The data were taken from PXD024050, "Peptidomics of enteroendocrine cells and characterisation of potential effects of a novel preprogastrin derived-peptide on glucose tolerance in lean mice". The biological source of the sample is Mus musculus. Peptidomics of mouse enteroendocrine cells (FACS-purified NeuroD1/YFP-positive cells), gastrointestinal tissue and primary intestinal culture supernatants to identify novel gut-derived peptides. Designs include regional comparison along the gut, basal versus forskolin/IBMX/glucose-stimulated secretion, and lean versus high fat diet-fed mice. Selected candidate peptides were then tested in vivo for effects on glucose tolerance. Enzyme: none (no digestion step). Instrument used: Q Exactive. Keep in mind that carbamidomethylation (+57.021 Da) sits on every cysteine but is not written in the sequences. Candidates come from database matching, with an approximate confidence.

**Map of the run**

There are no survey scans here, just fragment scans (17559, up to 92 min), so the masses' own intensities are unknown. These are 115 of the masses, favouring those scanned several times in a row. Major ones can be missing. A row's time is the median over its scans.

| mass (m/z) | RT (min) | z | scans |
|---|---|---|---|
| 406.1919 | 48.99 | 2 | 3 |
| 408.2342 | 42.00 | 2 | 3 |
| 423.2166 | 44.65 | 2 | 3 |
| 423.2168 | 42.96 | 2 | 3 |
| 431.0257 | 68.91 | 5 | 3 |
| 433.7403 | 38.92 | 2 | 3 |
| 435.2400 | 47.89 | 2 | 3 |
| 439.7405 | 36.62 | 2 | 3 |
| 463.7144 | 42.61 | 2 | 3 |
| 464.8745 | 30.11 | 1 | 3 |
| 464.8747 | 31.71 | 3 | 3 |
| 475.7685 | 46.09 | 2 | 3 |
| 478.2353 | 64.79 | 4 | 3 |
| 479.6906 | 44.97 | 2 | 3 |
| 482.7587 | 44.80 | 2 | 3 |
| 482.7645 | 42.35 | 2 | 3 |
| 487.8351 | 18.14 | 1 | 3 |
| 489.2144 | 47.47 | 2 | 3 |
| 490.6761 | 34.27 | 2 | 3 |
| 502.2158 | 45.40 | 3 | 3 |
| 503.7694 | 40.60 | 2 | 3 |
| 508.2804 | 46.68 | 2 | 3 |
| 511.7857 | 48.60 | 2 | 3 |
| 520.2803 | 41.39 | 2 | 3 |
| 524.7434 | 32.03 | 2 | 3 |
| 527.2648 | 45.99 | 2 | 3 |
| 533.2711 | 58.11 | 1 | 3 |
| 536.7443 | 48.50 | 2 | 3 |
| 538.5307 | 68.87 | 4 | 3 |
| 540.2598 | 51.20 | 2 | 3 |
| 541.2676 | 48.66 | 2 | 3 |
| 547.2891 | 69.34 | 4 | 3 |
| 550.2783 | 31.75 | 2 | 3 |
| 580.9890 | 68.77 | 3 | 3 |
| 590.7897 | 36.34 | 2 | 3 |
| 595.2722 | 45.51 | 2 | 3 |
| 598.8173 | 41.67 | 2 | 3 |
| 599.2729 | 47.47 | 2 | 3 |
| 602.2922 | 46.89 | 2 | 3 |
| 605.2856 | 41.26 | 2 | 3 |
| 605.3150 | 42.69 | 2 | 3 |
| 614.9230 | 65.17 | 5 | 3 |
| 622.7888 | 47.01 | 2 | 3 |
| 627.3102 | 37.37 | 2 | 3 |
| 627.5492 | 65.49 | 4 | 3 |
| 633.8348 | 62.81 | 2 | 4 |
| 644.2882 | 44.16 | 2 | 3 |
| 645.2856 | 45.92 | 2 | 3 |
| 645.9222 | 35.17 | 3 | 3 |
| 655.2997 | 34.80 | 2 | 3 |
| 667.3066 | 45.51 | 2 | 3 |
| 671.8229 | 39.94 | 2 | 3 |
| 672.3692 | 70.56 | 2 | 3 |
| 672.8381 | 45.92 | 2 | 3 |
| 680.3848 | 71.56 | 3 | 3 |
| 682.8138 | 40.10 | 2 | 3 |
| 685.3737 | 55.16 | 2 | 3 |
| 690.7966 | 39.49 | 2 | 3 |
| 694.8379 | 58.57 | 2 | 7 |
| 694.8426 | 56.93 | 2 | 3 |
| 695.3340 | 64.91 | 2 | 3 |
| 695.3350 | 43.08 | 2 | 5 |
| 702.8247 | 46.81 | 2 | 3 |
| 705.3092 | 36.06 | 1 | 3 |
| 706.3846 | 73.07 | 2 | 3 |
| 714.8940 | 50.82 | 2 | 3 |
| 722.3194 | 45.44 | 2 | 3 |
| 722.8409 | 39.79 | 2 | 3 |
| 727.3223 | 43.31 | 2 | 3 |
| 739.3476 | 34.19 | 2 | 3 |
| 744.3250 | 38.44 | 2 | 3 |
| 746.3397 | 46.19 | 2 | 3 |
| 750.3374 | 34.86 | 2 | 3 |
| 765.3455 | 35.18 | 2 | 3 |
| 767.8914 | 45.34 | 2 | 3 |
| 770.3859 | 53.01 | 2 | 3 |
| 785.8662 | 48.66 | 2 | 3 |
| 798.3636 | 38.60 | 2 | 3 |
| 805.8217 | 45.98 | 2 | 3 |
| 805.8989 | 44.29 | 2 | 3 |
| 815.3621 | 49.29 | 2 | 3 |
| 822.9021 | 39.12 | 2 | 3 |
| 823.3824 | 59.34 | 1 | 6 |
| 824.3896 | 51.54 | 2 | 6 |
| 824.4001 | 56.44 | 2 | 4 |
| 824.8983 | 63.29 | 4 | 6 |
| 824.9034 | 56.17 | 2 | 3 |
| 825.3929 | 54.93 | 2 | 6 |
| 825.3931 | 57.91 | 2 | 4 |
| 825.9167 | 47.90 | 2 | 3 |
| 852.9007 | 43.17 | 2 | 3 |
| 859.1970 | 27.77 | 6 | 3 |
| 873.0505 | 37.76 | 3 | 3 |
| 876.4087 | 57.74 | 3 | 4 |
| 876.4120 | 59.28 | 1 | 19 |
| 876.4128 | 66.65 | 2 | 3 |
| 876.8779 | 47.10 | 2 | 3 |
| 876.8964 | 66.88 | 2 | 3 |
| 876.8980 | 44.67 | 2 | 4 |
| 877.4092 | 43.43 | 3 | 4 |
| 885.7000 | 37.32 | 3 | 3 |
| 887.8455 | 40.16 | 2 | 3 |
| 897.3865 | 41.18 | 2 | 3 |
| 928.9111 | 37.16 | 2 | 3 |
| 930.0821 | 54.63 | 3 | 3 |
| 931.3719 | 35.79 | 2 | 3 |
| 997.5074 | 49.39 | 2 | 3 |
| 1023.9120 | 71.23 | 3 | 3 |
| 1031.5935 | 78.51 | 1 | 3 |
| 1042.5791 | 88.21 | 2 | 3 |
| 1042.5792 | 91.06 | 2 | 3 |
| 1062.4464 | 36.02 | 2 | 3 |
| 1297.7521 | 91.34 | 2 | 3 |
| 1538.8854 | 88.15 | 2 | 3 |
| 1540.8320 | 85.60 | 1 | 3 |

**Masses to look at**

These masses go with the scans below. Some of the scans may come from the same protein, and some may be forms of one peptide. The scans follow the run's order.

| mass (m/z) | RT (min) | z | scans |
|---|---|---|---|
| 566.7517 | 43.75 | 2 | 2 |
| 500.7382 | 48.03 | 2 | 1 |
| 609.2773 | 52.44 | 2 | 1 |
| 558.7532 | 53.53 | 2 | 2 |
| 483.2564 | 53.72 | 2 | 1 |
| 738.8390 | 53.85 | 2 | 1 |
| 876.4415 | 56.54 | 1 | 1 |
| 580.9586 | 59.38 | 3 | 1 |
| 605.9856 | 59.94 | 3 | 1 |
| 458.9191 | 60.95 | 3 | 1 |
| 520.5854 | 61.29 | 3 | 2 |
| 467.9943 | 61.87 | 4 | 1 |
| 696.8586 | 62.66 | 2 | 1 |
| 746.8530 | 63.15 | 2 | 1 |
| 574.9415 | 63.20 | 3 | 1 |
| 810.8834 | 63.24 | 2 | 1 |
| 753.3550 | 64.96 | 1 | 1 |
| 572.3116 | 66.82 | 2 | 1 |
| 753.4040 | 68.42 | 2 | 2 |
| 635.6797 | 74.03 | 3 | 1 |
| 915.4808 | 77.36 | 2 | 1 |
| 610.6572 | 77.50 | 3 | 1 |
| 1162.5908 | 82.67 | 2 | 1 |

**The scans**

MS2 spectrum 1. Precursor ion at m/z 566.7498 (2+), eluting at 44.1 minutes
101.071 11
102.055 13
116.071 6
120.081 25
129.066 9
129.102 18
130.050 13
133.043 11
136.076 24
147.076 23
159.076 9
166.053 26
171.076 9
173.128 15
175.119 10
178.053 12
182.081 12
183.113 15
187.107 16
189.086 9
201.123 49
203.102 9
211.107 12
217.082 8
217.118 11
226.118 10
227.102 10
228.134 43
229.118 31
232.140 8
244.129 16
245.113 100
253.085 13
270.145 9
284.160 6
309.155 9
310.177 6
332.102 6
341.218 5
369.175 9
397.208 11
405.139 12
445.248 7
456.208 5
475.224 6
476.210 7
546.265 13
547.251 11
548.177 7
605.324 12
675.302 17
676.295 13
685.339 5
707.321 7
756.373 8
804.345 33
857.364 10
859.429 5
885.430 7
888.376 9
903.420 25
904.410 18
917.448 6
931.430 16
Ranking:
- INISEGNCPE: 0.80
Peaks accounted for: y2 = 245.113, b2 = 228.134, y1-H2O = 130.050, imm(E) = 102.055, b2-NH3 = 211.107, y3 = 405.139, imm(C(cam)) = 133.043, y2-H2O = 227.102, internal-GNC = 332.102, b3 = 341.218

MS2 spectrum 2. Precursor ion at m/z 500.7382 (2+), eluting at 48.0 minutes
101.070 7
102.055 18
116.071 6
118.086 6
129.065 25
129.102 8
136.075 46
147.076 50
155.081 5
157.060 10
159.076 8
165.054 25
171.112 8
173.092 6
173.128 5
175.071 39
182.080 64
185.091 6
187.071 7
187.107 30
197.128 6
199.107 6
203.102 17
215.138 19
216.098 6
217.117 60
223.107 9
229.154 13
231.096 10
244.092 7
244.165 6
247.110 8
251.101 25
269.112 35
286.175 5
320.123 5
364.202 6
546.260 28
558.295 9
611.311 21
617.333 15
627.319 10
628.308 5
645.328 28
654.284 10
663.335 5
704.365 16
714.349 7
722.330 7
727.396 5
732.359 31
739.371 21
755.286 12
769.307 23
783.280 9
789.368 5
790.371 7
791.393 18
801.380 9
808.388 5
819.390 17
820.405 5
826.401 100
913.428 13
Ranking:
- SSSQRVSSY: 0.99
Protein: Desmin (Des, P31001)
Peaks accounted for: y7 = 826.401, y1 = 182.080, a2 = 147.076, imm(Y) = 136.075, b2 = 175.071, y2 = 269.112, b7 = 732.359, internal-VS = 187.107, b5 = 546.260, b6 = 645.328, y2-H2O = 251.101, y6 = 739.371, y5 = 611.311, a8 = 791.393, b8 = 819.390, a7 = 704.365, a6 = 617.333, y8 = 913.428, b2-H2O = 157.060, b6-H2O = 627.319, b8-H2O = 801.380, imm(Q) = 101.070, b7-H2O = 714.349, b3-H2O = 244.092, internal-SQ = 216.098, y7-H2O = 808.388, b6-NH3 = 628.308

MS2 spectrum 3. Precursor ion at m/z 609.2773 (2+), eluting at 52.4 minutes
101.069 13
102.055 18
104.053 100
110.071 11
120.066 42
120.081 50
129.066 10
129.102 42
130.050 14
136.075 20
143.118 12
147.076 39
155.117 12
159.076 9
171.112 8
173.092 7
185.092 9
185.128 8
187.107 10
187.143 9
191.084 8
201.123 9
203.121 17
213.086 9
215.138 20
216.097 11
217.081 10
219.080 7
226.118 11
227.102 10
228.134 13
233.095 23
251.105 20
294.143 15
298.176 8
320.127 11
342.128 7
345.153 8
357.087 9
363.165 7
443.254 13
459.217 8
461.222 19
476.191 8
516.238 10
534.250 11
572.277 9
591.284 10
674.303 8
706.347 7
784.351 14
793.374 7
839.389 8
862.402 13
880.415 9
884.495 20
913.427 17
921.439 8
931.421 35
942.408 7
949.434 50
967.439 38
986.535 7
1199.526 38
Ranking:
- AGFGTKGSSSSMT: 0.99
Protein: Desmin (Des, P31001)
Peaks accounted for: imm(M) = 104.053, b11-H2O = 949.434, imm(F) = 120.081, y1 = 120.066, b11 = 967.439, y2-H2O = 233.095, y2 = 251.105, y1-H2O = 102.055, y8 = 784.351, a2 = 101.069, b10-H2O = 862.402, y3-H2O = 320.127, b2 = 129.066, b10 = 880.415, internal-GT = 159.076, internal-SM-CO = 191.084, y10 = 942.408, internal-GFGT = 363.165, b9 = 793.374, b8 = 706.347, internal-SM = 219.080

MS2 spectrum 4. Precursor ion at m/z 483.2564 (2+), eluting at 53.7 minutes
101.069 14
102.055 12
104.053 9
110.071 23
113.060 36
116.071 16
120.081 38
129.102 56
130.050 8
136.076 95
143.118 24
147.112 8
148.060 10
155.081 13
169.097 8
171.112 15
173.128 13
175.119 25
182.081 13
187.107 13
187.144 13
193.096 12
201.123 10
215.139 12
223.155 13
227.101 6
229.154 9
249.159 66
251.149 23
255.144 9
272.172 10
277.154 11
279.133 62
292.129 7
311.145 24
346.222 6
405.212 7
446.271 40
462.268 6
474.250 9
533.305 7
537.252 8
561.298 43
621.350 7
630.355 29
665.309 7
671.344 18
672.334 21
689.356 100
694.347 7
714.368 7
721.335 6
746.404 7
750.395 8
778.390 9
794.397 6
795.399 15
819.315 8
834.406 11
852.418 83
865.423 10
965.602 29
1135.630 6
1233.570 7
Ranking:
- IYQDSALR: 0.90
Peaks accounted for: y6 = 689.356, imm(Y) = 136.076, y7 = 852.418, a2 = 249.159, y5 = 561.298, y4 = 446.271, y1 = 175.119, y6-NH3 = 672.334, y6-H2O = 671.344, y7-H2O = 834.406, b2 = 277.154, prec-H2O++ = 474.250, internal-YQ = 292.129, b3 = 405.212

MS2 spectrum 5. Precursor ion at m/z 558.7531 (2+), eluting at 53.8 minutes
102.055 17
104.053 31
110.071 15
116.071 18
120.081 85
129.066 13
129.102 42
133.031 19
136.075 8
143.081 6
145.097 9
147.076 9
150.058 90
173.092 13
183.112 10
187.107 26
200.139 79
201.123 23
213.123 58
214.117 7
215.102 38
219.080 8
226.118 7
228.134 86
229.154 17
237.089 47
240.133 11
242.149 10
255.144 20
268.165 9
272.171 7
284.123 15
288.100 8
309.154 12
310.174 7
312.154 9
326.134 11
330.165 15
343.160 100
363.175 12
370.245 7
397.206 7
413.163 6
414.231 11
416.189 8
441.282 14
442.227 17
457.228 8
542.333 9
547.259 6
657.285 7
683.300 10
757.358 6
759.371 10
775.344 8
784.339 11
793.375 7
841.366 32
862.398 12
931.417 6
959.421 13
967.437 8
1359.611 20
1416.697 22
Relative to scan 3, the neutral mass is about 101.05 Da lighter. Shared peaks include that scan's b2, b9 and b11. Moved by the same mass: scan 3's y2 to 150.058 (y1 here), y8 to 683.300 (y7 here), y10 to 841.366 (y9 here).
Ranking:
- AGFGTKGSSSSM: 0.99
Protein: Desmin (Des, P31001)
Peaks accounted for: y1 = 150.058, imm(F) = 120.081, y2 = 237.089, y9 = 841.366, imm(M) = 104.053, b2 = 129.066, b10-H2O = 862.398, y8 = 784.339, y7 = 683.300, b11 = 967.437, b5-H2O = 416.189, y2-H2O = 219.080, b9 = 793.375

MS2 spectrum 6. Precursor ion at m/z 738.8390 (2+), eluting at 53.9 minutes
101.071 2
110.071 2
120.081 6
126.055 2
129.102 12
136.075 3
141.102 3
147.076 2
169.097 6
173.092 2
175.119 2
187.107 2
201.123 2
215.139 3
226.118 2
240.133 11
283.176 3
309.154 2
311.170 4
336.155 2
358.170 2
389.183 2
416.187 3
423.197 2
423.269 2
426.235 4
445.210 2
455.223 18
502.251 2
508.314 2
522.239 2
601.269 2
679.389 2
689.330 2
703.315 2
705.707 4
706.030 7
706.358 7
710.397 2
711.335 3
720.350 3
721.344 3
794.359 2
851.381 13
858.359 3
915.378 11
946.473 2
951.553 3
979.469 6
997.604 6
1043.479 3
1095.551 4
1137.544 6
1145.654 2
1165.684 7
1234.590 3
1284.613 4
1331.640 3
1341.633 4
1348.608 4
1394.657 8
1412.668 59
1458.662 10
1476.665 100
Ranking:
- AGFGTKGSSSSM[Oxidation]TSR: 0.90
Protein: Desmin (Des, P31001)
Peaks accounted for: prec = 1476.665, y9-CH4SO = 851.381, y9 = 915.378, b8 = 706.358, imm(F) = 120.081, y10-CH4SO = 979.469, y12-CH4SO = 1137.544, y13 = 1348.608, y14-CH4SO = 1341.633, y13-CH4SO = 1284.613, y10 = 1043.479, b5-H2O = 416.187, y8 = 858.359, y10++ = 522.239, y12++ = 601.269, y1 = 175.119, b8-NH3 = 689.330, y14++ = 703.315, y8-CH4SO = 794.359, a2 = 101.071

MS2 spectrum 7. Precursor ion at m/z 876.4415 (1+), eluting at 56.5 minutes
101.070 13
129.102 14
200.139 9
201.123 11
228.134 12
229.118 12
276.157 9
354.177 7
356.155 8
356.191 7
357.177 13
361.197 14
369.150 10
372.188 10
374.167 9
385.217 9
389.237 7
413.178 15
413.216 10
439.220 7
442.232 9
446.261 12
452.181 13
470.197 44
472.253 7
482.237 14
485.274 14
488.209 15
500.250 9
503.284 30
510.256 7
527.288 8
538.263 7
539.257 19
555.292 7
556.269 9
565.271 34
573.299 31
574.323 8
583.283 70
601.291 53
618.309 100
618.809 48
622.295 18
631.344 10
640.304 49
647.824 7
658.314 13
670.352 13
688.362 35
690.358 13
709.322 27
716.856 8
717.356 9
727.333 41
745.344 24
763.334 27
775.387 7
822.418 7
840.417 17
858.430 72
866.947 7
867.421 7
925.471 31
Ranking:
- TSGGAGGLGSL: 0.99
Protein: Desmin (Des, P31001)
Peaks accounted for: prec-H2O = 858.430, b8-H2O = 583.283, b8 = 601.291, b9-H2O = 640.304, b7-H2O = 470.197, b10-H2O = 727.333, y9 = 688.362, a8 = 573.299, y6 = 503.284, b10 = 745.344, b7 = 488.209, b6-H2O = 413.178, y6-H2O = 485.274, b9 = 658.314, y9-H2O = 670.352, internal-GGL = 228.134, y5 = 446.261, y2-H2O = 201.123, y8 = 631.344, y3 = 276.157, b5 = 374.167, a10 = 717.356, b5-H2O = 356.155, y7 = 574.323, y10 = 775.387, y4 = 389.237

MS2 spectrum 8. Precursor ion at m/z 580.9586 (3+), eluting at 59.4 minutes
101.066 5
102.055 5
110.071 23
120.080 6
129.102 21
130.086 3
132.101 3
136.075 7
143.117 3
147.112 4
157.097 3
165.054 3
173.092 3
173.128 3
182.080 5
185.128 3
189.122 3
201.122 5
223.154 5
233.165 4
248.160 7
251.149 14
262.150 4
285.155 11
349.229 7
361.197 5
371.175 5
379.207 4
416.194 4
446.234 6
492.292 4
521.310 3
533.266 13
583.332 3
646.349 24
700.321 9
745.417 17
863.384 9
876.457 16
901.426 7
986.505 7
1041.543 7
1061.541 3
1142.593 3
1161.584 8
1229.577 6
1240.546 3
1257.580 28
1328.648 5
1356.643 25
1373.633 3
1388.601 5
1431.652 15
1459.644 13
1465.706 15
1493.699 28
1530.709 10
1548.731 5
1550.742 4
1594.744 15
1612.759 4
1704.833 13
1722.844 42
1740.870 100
Ranking:
- RETSPEQRGSEVHTK: 0.90
Protein: Desmin (Des, P31001)
Peaks accounted for: b11 = 1257.580, b13 = 1493.699, b12 = 1356.643, imm(H) = 110.071, y1-H2O = 129.102, b14 = 1594.744, a13 = 1465.706, b6 = 700.321, y2 = 248.160, y9 = 1041.543, a11 = 1229.577, a12 = 1328.648, imm(E) = 102.055, y1 = 147.112, b11-NH3 = 1240.546, y1-NH3 = 130.086

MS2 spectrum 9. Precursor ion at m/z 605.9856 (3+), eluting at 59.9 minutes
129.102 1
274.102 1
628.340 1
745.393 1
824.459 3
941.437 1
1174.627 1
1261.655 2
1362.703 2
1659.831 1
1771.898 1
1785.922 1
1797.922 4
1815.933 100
Ranking:
- [Gln->pyro-Glu]-QVSRTSGGAGGLGSLRSSR: 0.60
Protein: Desmin (Des, P31001), if the peptide is right
Peaks accounted for: prec = 1815.933, y15 = 1362.703, y14 = 1261.655, y7-NH3 = 745.393, b11 = 941.437, y13 = 1174.627

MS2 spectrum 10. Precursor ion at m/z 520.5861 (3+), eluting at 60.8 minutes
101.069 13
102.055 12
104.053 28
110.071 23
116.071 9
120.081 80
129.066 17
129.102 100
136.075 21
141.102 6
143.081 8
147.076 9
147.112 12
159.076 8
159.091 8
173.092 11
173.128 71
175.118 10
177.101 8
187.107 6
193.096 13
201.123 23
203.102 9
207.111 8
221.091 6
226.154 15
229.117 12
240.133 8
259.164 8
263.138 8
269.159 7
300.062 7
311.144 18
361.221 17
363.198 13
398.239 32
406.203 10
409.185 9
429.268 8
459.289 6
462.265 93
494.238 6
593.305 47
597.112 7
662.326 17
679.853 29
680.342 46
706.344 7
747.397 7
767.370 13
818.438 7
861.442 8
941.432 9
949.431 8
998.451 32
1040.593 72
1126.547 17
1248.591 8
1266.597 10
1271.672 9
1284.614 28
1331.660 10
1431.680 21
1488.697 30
Against scan 3, the neutral mass is about 342.20 Da heavier. Shared peaks include scan 3's b2 and b8. Moved by the same mass: that scan's y1 to 462.265 (y4 here), y2 to 593.305 (y5 here), y8 to 1126.547 (y11 here), y10 to 1284.614 (y13 here).
Ranking:
- AGFGTKGSSSSMTSRV: 0.99
Protein: Desmin (Des, P31001)
Peaks accounted for: y4 = 462.265, imm(F) = 120.081, y5 = 593.305, y6 = 680.342, y10 = 998.451, y15 = 1488.697, y13 = 1284.614, imm(M) = 104.053, y14 = 1431.680, y11 = 1126.547, b2 = 129.066, y3 = 361.221, y6-H2O = 662.326, y7 = 767.370, y13-H2O = 1266.597, y9 = 941.432, b11-H2O = 949.431, internal-GT = 159.076, b8 = 706.344

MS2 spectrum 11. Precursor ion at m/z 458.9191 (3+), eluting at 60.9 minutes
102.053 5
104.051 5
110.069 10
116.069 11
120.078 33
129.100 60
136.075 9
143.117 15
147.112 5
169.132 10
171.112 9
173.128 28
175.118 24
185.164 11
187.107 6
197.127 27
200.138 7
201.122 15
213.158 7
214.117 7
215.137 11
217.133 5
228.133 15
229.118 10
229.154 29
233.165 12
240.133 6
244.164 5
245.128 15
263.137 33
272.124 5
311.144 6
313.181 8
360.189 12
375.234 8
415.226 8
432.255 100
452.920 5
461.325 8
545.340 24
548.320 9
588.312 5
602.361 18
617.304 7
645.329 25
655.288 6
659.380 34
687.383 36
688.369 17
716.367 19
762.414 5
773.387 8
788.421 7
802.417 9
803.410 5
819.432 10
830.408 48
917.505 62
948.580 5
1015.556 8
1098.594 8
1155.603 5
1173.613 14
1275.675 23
Ranking:
- VSRTSGGAGGLGSLR: 0.99
Protein: Desmin (Des, P31001)
Peaks accounted for: y4 = 432.255, b10 = 830.408, y7 = 659.380, b7 = 645.329, y1 = 175.118, y5 = 545.340, y14 = 1275.675, b8 = 716.367, y6 = 602.361, a8 = 688.369, internal-GGL = 228.133, a10 = 802.417, b9 = 773.387, y3 = 375.234, y4-NH3 = 415.226, b4-NH3++ = 214.117, b2 = 187.107, prec-H2O+++ = 452.920, b6 = 588.312

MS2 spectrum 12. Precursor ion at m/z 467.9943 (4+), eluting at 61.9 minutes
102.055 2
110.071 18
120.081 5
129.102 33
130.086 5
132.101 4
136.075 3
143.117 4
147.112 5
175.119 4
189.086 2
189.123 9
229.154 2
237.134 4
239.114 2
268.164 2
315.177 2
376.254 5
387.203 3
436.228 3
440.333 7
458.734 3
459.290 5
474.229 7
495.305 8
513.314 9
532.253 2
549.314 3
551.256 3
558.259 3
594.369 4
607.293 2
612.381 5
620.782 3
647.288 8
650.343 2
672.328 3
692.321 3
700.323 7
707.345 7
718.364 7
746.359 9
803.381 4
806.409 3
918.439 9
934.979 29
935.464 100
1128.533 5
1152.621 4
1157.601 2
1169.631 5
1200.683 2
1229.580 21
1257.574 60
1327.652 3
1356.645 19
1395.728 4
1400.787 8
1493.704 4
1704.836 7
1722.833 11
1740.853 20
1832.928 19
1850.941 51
Against scan 8, this peptide measures about 128.09 Da heavier. Shared peaks include that scan's b6, b11, b12, b13 and y1. Shifted by that mass: that scan's b14 to 1722.833 (b15 here), y2 to 376.254 (y3 here), y9 to 1169.631 (y10 here).
Ranking:
- RETSPEQRGSEVHTKK: 0.99
Protein: Desmin (Des, P31001)
Peaks accounted for: b11 = 1257.574, y1-H2O = 129.102, prec++ = 934.979, a11 = 1229.580, b12 = 1356.645, imm(H) = 110.071, b15 = 1722.833, y4 = 513.314, y4-H2O = 495.305, b4 = 474.229, b6 = 700.323, b15-H2O = 1704.836, y10 = 1169.631, b10 = 1128.533, y5 = 612.381, y1 = 147.112, y3 = 376.254, y1-NH3 = 130.086, b13 = 1493.704, y5-H2O = 594.369, y12 = 1395.728, b11-NH3++ = 620.782, a6 = 672.328, imm(E) = 102.055, b14+++ = 532.253

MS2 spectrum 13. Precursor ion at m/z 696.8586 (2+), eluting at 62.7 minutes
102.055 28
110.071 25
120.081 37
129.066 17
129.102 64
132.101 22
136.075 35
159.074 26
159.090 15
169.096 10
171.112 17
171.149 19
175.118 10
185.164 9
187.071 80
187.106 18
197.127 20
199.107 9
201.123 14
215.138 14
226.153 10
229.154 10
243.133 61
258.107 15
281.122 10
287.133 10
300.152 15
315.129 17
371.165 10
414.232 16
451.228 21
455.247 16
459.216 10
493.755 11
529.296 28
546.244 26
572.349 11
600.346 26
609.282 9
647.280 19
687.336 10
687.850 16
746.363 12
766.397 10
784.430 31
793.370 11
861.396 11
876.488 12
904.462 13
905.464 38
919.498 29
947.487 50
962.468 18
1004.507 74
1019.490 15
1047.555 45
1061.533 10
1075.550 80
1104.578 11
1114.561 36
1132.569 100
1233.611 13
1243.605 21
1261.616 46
Ranking:
- LGTTRAPSYGAGEL: 0.99
Protein: Desmin (Des, P31001)
Peaks accounted for: b12 = 1132.569, b11 = 1075.550, internal-GE = 187.071, b10 = 1004.507, y2-H2O = 243.133, b9 = 947.487, b13 = 1261.616, a11 = 1047.555, b12-H2O = 1114.561, imm(Y) = 136.075, b8 = 784.430, a9 = 919.498, imm(E) = 102.055, b6 = 600.346, internal-GT = 159.074, y1 = 132.101, b13-H2O = 1243.605, internal-GAGE = 315.129, b2 = 171.112, internal-GA = 129.066, prec-H2O++ = 687.850, internal-AGE = 258.107, y3-H2O = 300.152, a13 = 1233.611, a6 = 572.349, a12 = 1104.578, y8 = 793.370, b10-H2O++ = 493.755, internal-AP = 169.096, y6 = 609.282

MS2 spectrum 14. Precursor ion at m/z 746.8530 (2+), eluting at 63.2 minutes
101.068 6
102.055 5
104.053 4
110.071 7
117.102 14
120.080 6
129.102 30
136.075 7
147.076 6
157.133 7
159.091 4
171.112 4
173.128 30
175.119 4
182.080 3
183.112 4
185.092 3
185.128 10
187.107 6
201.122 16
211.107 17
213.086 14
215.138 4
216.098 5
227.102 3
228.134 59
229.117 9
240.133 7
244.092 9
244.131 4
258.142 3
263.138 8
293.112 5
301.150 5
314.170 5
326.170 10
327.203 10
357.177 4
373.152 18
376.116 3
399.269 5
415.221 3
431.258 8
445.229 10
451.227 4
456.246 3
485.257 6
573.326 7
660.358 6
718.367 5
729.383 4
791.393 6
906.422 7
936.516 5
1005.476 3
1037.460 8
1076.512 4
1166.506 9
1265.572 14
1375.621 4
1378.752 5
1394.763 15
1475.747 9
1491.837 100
Ranking:
- VQVEMDMSKPDLT: 0.99
Protein: Desmin (Des, P31001)
Peaks accounted for: b2 = 228.134, b2-NH3 = 211.107, y11 = 1265.572, internal-PDL = 326.170, y4 = 445.229, b3 = 327.203, y10 = 1166.506, y9 = 1037.460, y5 = 573.326, y8 = 906.422, y7 = 791.393, y6 = 660.358, y1-H2O = 102.055, imm(M) = 104.053, internal-QVE = 357.177, y2-H2O = 215.138, y12-H2O = 1375.621, b4 = 456.246, internal-EMD = 376.116

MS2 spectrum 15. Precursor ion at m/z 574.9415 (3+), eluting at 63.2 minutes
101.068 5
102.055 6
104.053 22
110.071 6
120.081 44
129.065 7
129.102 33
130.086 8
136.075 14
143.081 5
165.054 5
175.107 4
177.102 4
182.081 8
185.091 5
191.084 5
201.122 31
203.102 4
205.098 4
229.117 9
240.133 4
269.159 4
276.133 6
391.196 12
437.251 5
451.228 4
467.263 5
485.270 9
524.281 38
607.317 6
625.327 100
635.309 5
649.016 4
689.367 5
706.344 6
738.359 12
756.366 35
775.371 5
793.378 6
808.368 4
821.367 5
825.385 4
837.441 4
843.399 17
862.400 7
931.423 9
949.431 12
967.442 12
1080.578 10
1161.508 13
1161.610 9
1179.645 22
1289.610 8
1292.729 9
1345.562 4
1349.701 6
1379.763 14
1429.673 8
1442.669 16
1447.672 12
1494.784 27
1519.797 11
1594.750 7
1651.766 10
Relative to scan 10, this peptide measures about 163.07 Da heavier. Shared peaks include that scan's b2 and b8. Shifted by that mass: scan 10's y3 to 524.281 (y4 here), y4 to 625.327 (y5 here), y5 to 756.366 (y6 here), y6 to 843.399 (y7 here), y10 to 1161.508 (y11 here).
Ranking:
- AGFGTKGSSSSMTSRVY: 0.99
Protein: Desmin (Des, P31001)
Peaks accounted for: y5 = 625.327, imm(F) = 120.081, y4 = 524.281, y6 = 756.366, imm(M) = 104.053, y7 = 843.399, b15 = 1442.669, imm(Y) = 136.075, y11 = 1161.508, b11 = 967.442, y6-H2O = 738.359, y14 = 1447.672, b11-H2O = 949.431, y16 = 1651.766, y1 = 182.081, y12 = 1289.610, y14-H2O = 1429.673, b2 = 129.065, y15 = 1594.750, b10-H2O = 862.400, b8 = 706.344, b9 = 793.378, y5-H2O = 607.317, b3 = 276.133, b9-H2O = 775.371, y3 = 437.251, internal-GF-CO = 177.102, internal-GF = 205.098, y7-H2O = 825.385

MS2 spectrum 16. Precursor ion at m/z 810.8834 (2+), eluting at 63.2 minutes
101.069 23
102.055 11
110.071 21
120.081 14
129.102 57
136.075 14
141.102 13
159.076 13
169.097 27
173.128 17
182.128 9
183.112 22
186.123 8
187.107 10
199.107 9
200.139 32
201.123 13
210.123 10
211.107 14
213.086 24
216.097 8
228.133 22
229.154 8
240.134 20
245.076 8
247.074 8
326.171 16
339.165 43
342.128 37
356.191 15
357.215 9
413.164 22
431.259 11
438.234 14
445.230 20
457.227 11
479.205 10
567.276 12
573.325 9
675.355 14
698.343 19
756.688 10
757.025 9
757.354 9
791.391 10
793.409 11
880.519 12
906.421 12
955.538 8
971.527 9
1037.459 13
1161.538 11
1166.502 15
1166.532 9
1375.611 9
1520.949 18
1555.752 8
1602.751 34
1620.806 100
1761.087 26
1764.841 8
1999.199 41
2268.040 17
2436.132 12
Compared with scan 14, the neutral mass is about 128.06 Da heavier. Shared peaks include scan 14's y4, y5, y7, y8, y9 and y10. Moved by the same mass: that scan's b2 to 356.191 (b3 here).
Ranking:
- QVQVEMDMSKPDLT: 0.99
Protein: Desmin (Des, P31001)
Peaks accounted for: b3-NH3 = 339.165, a2 = 200.139, a1 = 101.069, b2 = 228.133, y4 = 445.230, internal-PDL = 326.171, y10 = 1166.502, b3 = 356.191, b2-NH3 = 211.107, b4-NH3 = 438.234, y9 = 1037.459, b5-NH3 = 567.276, y8 = 906.421, y1-H2O = 102.055, y7 = 791.391, b2-H2O = 210.123, y12-H2O = 1375.611, y5 = 573.325

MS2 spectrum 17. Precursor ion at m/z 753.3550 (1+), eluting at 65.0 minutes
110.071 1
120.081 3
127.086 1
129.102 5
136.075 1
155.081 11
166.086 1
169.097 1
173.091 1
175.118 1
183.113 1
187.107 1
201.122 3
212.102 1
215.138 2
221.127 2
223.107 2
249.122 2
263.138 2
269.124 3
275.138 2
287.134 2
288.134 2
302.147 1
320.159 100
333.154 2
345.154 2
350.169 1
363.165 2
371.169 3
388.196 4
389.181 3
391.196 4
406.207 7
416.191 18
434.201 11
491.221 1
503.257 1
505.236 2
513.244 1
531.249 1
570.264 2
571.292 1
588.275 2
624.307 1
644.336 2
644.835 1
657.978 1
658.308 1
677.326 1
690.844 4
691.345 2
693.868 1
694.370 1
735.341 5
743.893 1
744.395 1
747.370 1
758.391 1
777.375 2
Ranking:
- TFGGAPGF: 0.99
Protein: Desmin (Des, P31001)
Peaks accounted for: y3 = 320.159, b5-H2O = 416.191, b5 = 434.201, internal-PG = 155.081, a5 = 406.207, prec-H2O = 735.341, y4 = 391.196, imm(F) = 120.081, b7-H2O = 570.264, b2 = 249.122, a2 = 221.127, y6 = 505.236, internal-FGGA = 333.154, b4-H2O = 345.154, y2 = 223.107, b4 = 363.165, b7 = 588.275, b6-H2O = 513.244, internal-PG-CO = 127.086, y1 = 166.086, b6 = 531.249, y3-H2O = 302.147, a6 = 503.257, internal-AP = 169.097

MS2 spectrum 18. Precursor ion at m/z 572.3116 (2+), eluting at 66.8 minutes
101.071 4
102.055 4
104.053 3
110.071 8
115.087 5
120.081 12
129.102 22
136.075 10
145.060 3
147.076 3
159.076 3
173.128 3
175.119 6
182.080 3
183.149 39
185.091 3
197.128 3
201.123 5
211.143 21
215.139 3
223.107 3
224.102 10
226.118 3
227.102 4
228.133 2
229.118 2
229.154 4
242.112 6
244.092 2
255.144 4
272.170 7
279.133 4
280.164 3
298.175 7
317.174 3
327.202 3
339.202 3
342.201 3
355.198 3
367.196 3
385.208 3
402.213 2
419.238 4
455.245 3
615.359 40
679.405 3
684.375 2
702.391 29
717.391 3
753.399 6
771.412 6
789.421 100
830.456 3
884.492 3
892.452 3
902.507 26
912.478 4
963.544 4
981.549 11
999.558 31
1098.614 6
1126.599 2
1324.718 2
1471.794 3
Ranking:
- GSPLSSPVFPR: 0.99
Protein: Desmin (Des, P31001)
Peaks accounted for: y7 = 789.421, y5 = 615.359, internal-PL-CO = 183.149, y9 = 999.558, y6 = 702.391, y8 = 902.507, internal-PL = 211.143, imm(F) = 120.081, y9-H2O = 981.549, b3-H2O = 224.102, y2 = 272.170, internal-SPL = 298.175, y1 = 175.119, b3 = 242.112, y7-H2O = 771.412, internal-LS = 201.123, y2-NH3 = 255.144, y3 = 419.238, internal-SPL-H2O = 280.164, internal-SP = 185.091, internal-SPLS = 385.208, internal-LS-CO = 173.128, a4 = 327.202, internal-PV = 197.128, b2 = 145.060, b4 = 355.198, y8-H2O = 884.492, y6-H2O = 684.375, y3-NH3 = 402.213

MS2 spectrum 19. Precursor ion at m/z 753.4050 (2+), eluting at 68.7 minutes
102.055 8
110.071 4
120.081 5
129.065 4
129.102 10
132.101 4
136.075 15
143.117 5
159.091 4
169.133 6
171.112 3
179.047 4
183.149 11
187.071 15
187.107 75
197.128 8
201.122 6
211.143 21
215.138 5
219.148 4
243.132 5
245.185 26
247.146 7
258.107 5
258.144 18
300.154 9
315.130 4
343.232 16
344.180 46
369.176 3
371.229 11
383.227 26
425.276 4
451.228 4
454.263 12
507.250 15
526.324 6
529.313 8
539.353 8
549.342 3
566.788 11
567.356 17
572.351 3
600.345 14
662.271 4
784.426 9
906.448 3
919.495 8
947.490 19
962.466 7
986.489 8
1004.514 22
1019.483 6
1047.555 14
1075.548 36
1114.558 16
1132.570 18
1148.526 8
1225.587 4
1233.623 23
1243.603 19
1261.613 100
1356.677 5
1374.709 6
Against scan 13, the neutral mass is about 113.09 Da heavier. The peaks in common include that scan's b6, b8, b9, b10, b11, b12, b13 and y1. Shifted by that mass: that scan's y8 to 906.448 (y9 here).
Ranking:
- LGTTRAPSYGAGELL: 0.99
Protein: Desmin (Des, P31001)
Peaks accounted for: b13 = 1261.613, b11 = 1075.548, y2 = 245.185, a13 = 1233.623, b10 = 1004.514, b9 = 947.490, b13-H2O = 1243.603, b12 = 1132.570, b12-H2O = 1114.558, internal-GE = 187.071, imm(Y) = 136.075, b6 = 600.345, a11 = 1047.555, b12++ = 566.788, b8 = 784.426, internal-GEL = 300.154, imm(E) = 102.055, a9 = 919.495, a2 = 143.117, b14-H2O = 1356.677, internal-EL = 243.132, internal-EL-CO = 215.138, internal-AGE = 258.107, y1 = 132.101, internal-GA = 129.065, internal-GAGE = 315.130, y9 = 906.448, a6 = 572.351, b2 = 171.112

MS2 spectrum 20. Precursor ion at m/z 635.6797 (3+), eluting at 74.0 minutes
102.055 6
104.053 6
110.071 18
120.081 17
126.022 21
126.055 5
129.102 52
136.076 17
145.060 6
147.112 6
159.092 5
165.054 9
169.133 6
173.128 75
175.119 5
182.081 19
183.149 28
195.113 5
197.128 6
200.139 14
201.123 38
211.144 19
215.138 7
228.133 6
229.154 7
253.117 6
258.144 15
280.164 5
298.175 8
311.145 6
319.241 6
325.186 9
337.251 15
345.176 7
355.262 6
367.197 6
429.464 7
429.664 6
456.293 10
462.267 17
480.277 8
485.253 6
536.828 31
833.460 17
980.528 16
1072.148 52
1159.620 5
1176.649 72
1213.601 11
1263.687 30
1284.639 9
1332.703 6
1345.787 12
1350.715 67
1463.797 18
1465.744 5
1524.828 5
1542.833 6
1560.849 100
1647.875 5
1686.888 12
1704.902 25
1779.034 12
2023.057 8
Ranking:
- SLGSPLSSPVFPRAGFGTK: 0.99
Protein: Desmin (Des, P31001)
Peaks accounted for: y15 = 1560.849, a2 = 173.128, y11 = 1176.649, y13 = 1350.715, y1-H2O = 129.102, b2 = 201.123, y12 = 1263.687, internal-PL-CO = 183.149, y17 = 1704.902, internal-PL = 211.144, y14 = 1463.797, y8 = 833.460, imm(F) = 120.081, y9 = 980.528, b3 = 258.144, y17-H2O = 1686.888, internal-SPL = 298.175, b4 = 345.176, y15-H2O = 1542.833, internal-PV-CO = 169.133, internal-PV = 197.128, y13-H2O = 1332.703, y1 = 147.112, internal-GS = 145.060, y11-NH3 = 1159.620, y16 = 1647.875, internal-SPL-H2O = 280.164

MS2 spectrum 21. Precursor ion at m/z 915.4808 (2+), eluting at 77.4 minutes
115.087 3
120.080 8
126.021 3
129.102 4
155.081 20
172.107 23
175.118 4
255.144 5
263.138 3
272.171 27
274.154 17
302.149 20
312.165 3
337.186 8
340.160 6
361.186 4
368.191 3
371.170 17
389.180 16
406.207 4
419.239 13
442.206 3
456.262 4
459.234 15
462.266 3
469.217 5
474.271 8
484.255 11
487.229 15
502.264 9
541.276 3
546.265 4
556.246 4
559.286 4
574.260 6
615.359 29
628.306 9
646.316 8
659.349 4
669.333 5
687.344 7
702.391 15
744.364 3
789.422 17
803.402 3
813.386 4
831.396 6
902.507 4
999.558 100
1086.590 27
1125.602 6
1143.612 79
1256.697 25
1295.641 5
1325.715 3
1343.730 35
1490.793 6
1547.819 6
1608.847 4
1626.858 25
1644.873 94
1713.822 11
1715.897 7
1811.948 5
Relative to scan 18, the neutral mass is about 686.34 Da heavier. Shared peaks include that scan's y1, y2, y3, y5, y6, y7, y8 and y9. Moved by the same mass: that scan's b2 to 831.396 (b10 here).
Ranking:
- GGAPGFSLGSPLSSPVFPR: 0.99
Protein: Desmin (Des, P31001)
Peaks accounted for: y9 = 999.558, y16 = 1644.873, y11 = 1143.612, y13 = 1343.730, y5 = 615.359, y2 = 272.171, y10 = 1086.590, y16-H2O = 1626.858, y12 = 1256.697, internal-PG = 155.081, internal-PGF = 302.149, y7 = 789.422, internal-PGFS = 389.180, y6 = 702.391, b6 = 487.229, a6 = 459.234, y3 = 419.239, internal-PGFSL = 502.264, imm(F) = 120.080, y17 = 1715.897, b8 = 687.344, b7 = 574.260, b5 = 340.160, y15 = 1547.819, b10 = 831.396, y11-H2O = 1125.602, y14 = 1490.793, y2-NH3 = 255.144, b8-H2O = 669.333, b6-H2O = 469.217, b10-H2O = 813.386, a7 = 546.265, y8 = 902.507, b7-H2O = 556.246, a8 = 659.349, internal-PGFSLG = 559.286, y1 = 175.118, b9 = 744.364, y13-H2O = 1325.715, a5 = 312.165, a10 = 803.402

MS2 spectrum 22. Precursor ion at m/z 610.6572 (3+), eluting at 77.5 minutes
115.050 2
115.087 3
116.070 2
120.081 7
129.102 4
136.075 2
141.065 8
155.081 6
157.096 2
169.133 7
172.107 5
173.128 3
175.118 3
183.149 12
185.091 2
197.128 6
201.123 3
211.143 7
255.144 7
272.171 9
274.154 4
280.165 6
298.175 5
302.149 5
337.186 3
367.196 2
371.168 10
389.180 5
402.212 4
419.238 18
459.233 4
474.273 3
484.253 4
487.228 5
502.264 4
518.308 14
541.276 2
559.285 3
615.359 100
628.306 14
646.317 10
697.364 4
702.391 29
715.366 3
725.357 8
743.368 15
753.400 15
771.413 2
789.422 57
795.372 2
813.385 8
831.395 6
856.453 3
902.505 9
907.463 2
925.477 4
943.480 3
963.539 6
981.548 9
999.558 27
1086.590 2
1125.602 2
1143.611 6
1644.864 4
Same neutral mass as scan 21, in a different charge state and at about the same time. The peaks in common include that scan's y5, y6, y7, y8, y9, y10, y11 and y16.
Ranking:
- GGAPGFSLGSPLSSPVFPR: 0.99
Protein: Desmin (Des, P31001)
Peaks accounted for: y5 = 615.359, y7 = 789.422, y6 = 702.391, y9 = 999.558, y3 = 419.238, y4 = 518.308, internal-PL-CO = 183.149, y8 = 902.505, y2 = 272.171, y9-H2O = 981.548, b10-H2O = 813.385, y2-NH3 = 255.144, internal-PV-CO = 169.133, imm(F) = 120.081, internal-PL = 211.143, internal-SPL-H2O = 280.165, internal-PG = 155.081, b10 = 831.395, y11 = 1143.611, internal-PV = 197.128, b6 = 487.228, internal-PGF = 302.149, internal-PGFS = 389.180, internal-SPL = 298.175, internal-PGFSL = 502.264, y3-NH3 = 402.212, a6 = 459.233, y16 = 1644.864, y1 = 175.118, internal-SL = 201.123, internal-SL-CO = 173.128, internal-PGFSLG = 559.285, internal-SP = 185.091, y7-H2O = 771.413, y11-H2O = 1125.602, internal-SP-CO = 157.096, b2 = 115.050, y10 = 1086.590

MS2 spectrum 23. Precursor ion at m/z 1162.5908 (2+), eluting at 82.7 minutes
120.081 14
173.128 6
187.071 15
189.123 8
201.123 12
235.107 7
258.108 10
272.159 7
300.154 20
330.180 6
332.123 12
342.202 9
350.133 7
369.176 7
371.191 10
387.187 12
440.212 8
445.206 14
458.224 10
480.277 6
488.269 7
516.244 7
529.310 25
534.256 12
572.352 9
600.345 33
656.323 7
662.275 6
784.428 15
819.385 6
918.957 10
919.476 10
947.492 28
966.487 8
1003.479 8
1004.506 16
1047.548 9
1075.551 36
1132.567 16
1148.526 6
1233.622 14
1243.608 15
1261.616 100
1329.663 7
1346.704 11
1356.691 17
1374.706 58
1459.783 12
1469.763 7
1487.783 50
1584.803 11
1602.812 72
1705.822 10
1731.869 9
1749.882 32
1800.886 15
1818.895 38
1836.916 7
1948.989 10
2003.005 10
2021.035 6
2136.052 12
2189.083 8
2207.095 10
Compared with scan 19, the neutral mass is about 818.37 Da heavier. Recurring here: scan 19's b6, b8, b9, b10, b11, b12 and b13.
Ranking:
- LGTTRAPSYGAGELLDFSLADAV: 0.99
Protein: Desmin (Des, P31001)
Peaks accounted for: b13 = 1261.616, b16 = 1602.812, b14 = 1374.706, b15 = 1487.783, b18-H2O = 1818.895, b11 = 1075.551, b6 = 600.345, b17 = 1749.882, b9 = 947.492, b5 = 529.310, internal-GEL = 300.154, b14-H2O = 1356.691, b10 = 1004.506, b12 = 1132.567, b13-H2O = 1243.608, b8 = 784.428, internal-GE = 187.071, imm(F) = 120.081, a13 = 1233.622, internal-SL = 201.123, internal-DFS-H2O = 332.123, b21 = 2136.052, internal-SLAD = 387.187, a15 = 1459.783, b16-H2O = 1584.803, a14 = 1346.704, internal-AGE = 258.108, b22 = 2207.095, b20-H2O = 2003.005, b18++ = 918.957, internal-AGEL = 371.191, b17-H2O = 1731.869, internal-LLD = 342.202, a6 = 572.352, b19-H2O++ = 966.487, b22-H2O = 2189.083, y2 = 189.123, b15-H2O = 1469.763, internal-FS = 235.107, b3 = 272.159, internal-DFS = 350.133, y5 = 488.269, b18 = 1836.916, internal-SL-CO = 173.128, b20 = 2021.035, y8-H2O = 819.385

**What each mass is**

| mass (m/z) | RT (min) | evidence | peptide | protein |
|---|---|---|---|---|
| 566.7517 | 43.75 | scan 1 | INISEGNCPE (uncertain) | - |
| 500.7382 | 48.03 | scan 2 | SSSQRVSSY | Des |
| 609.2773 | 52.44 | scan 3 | AGFGTKGSSSSMT | Des |
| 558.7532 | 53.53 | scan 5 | AGFGTKGSSSSM | Des |
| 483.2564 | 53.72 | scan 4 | IYQDSALR | - |
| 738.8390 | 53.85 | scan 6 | AGFGTKGSSSSM[Oxidation]TSR | Des |
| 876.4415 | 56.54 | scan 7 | TSGGAGGLGSL | Des |
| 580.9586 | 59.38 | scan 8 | RETSPEQRGSEVHTK | Des |
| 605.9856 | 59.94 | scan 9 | [Gln->pyro-Glu]-QVSRTSGGAGGLGSLRSSR (uncertain) | Des, if the peptide is right |
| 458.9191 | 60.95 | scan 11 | VSRTSGGAGGLGSLR | Des |
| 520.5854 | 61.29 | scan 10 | AGFGTKGSSSSMTSRV | Des |
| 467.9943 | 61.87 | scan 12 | RETSPEQRGSEVHTKK | Des |
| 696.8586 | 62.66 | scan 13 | LGTTRAPSYGAGEL | Des |
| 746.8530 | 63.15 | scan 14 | VQVEMDMSKPDLT | Des |
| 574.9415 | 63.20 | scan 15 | AGFGTKGSSSSMTSRVY | Des |
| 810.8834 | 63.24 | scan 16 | QVQVEMDMSKPDLT | Des |
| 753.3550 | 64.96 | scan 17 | TFGGAPGF | Des |
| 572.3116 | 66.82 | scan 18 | GSPLSSPVFPR | Des |
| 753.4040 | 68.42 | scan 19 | LGTTRAPSYGAGELL | Des |
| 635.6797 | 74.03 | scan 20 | SLGSPLSSPVFPRAGFGTK | Des |
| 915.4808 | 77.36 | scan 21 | GGAPGFSLGSPLSSPVFPR | Des |
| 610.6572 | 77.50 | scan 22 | GGAPGFSLGSPLSSPVFPR | Des |
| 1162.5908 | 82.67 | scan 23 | LGTTRAPSYGAGELLDFSLADAV | Des |

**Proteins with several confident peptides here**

- Scans 2, 3, 5, 6, 7, 8, 10, 11, 12, 13, 14, 15, 16, 17, 18, 19, 20, 21, 22 and 23: 19 peptides of Desmin (Des, P31001). These scans cover residues 6-14, 17-54, 56-70, 74-96, 257-270 and 428-443 of its 469 residues. Scan 9 may belong here too.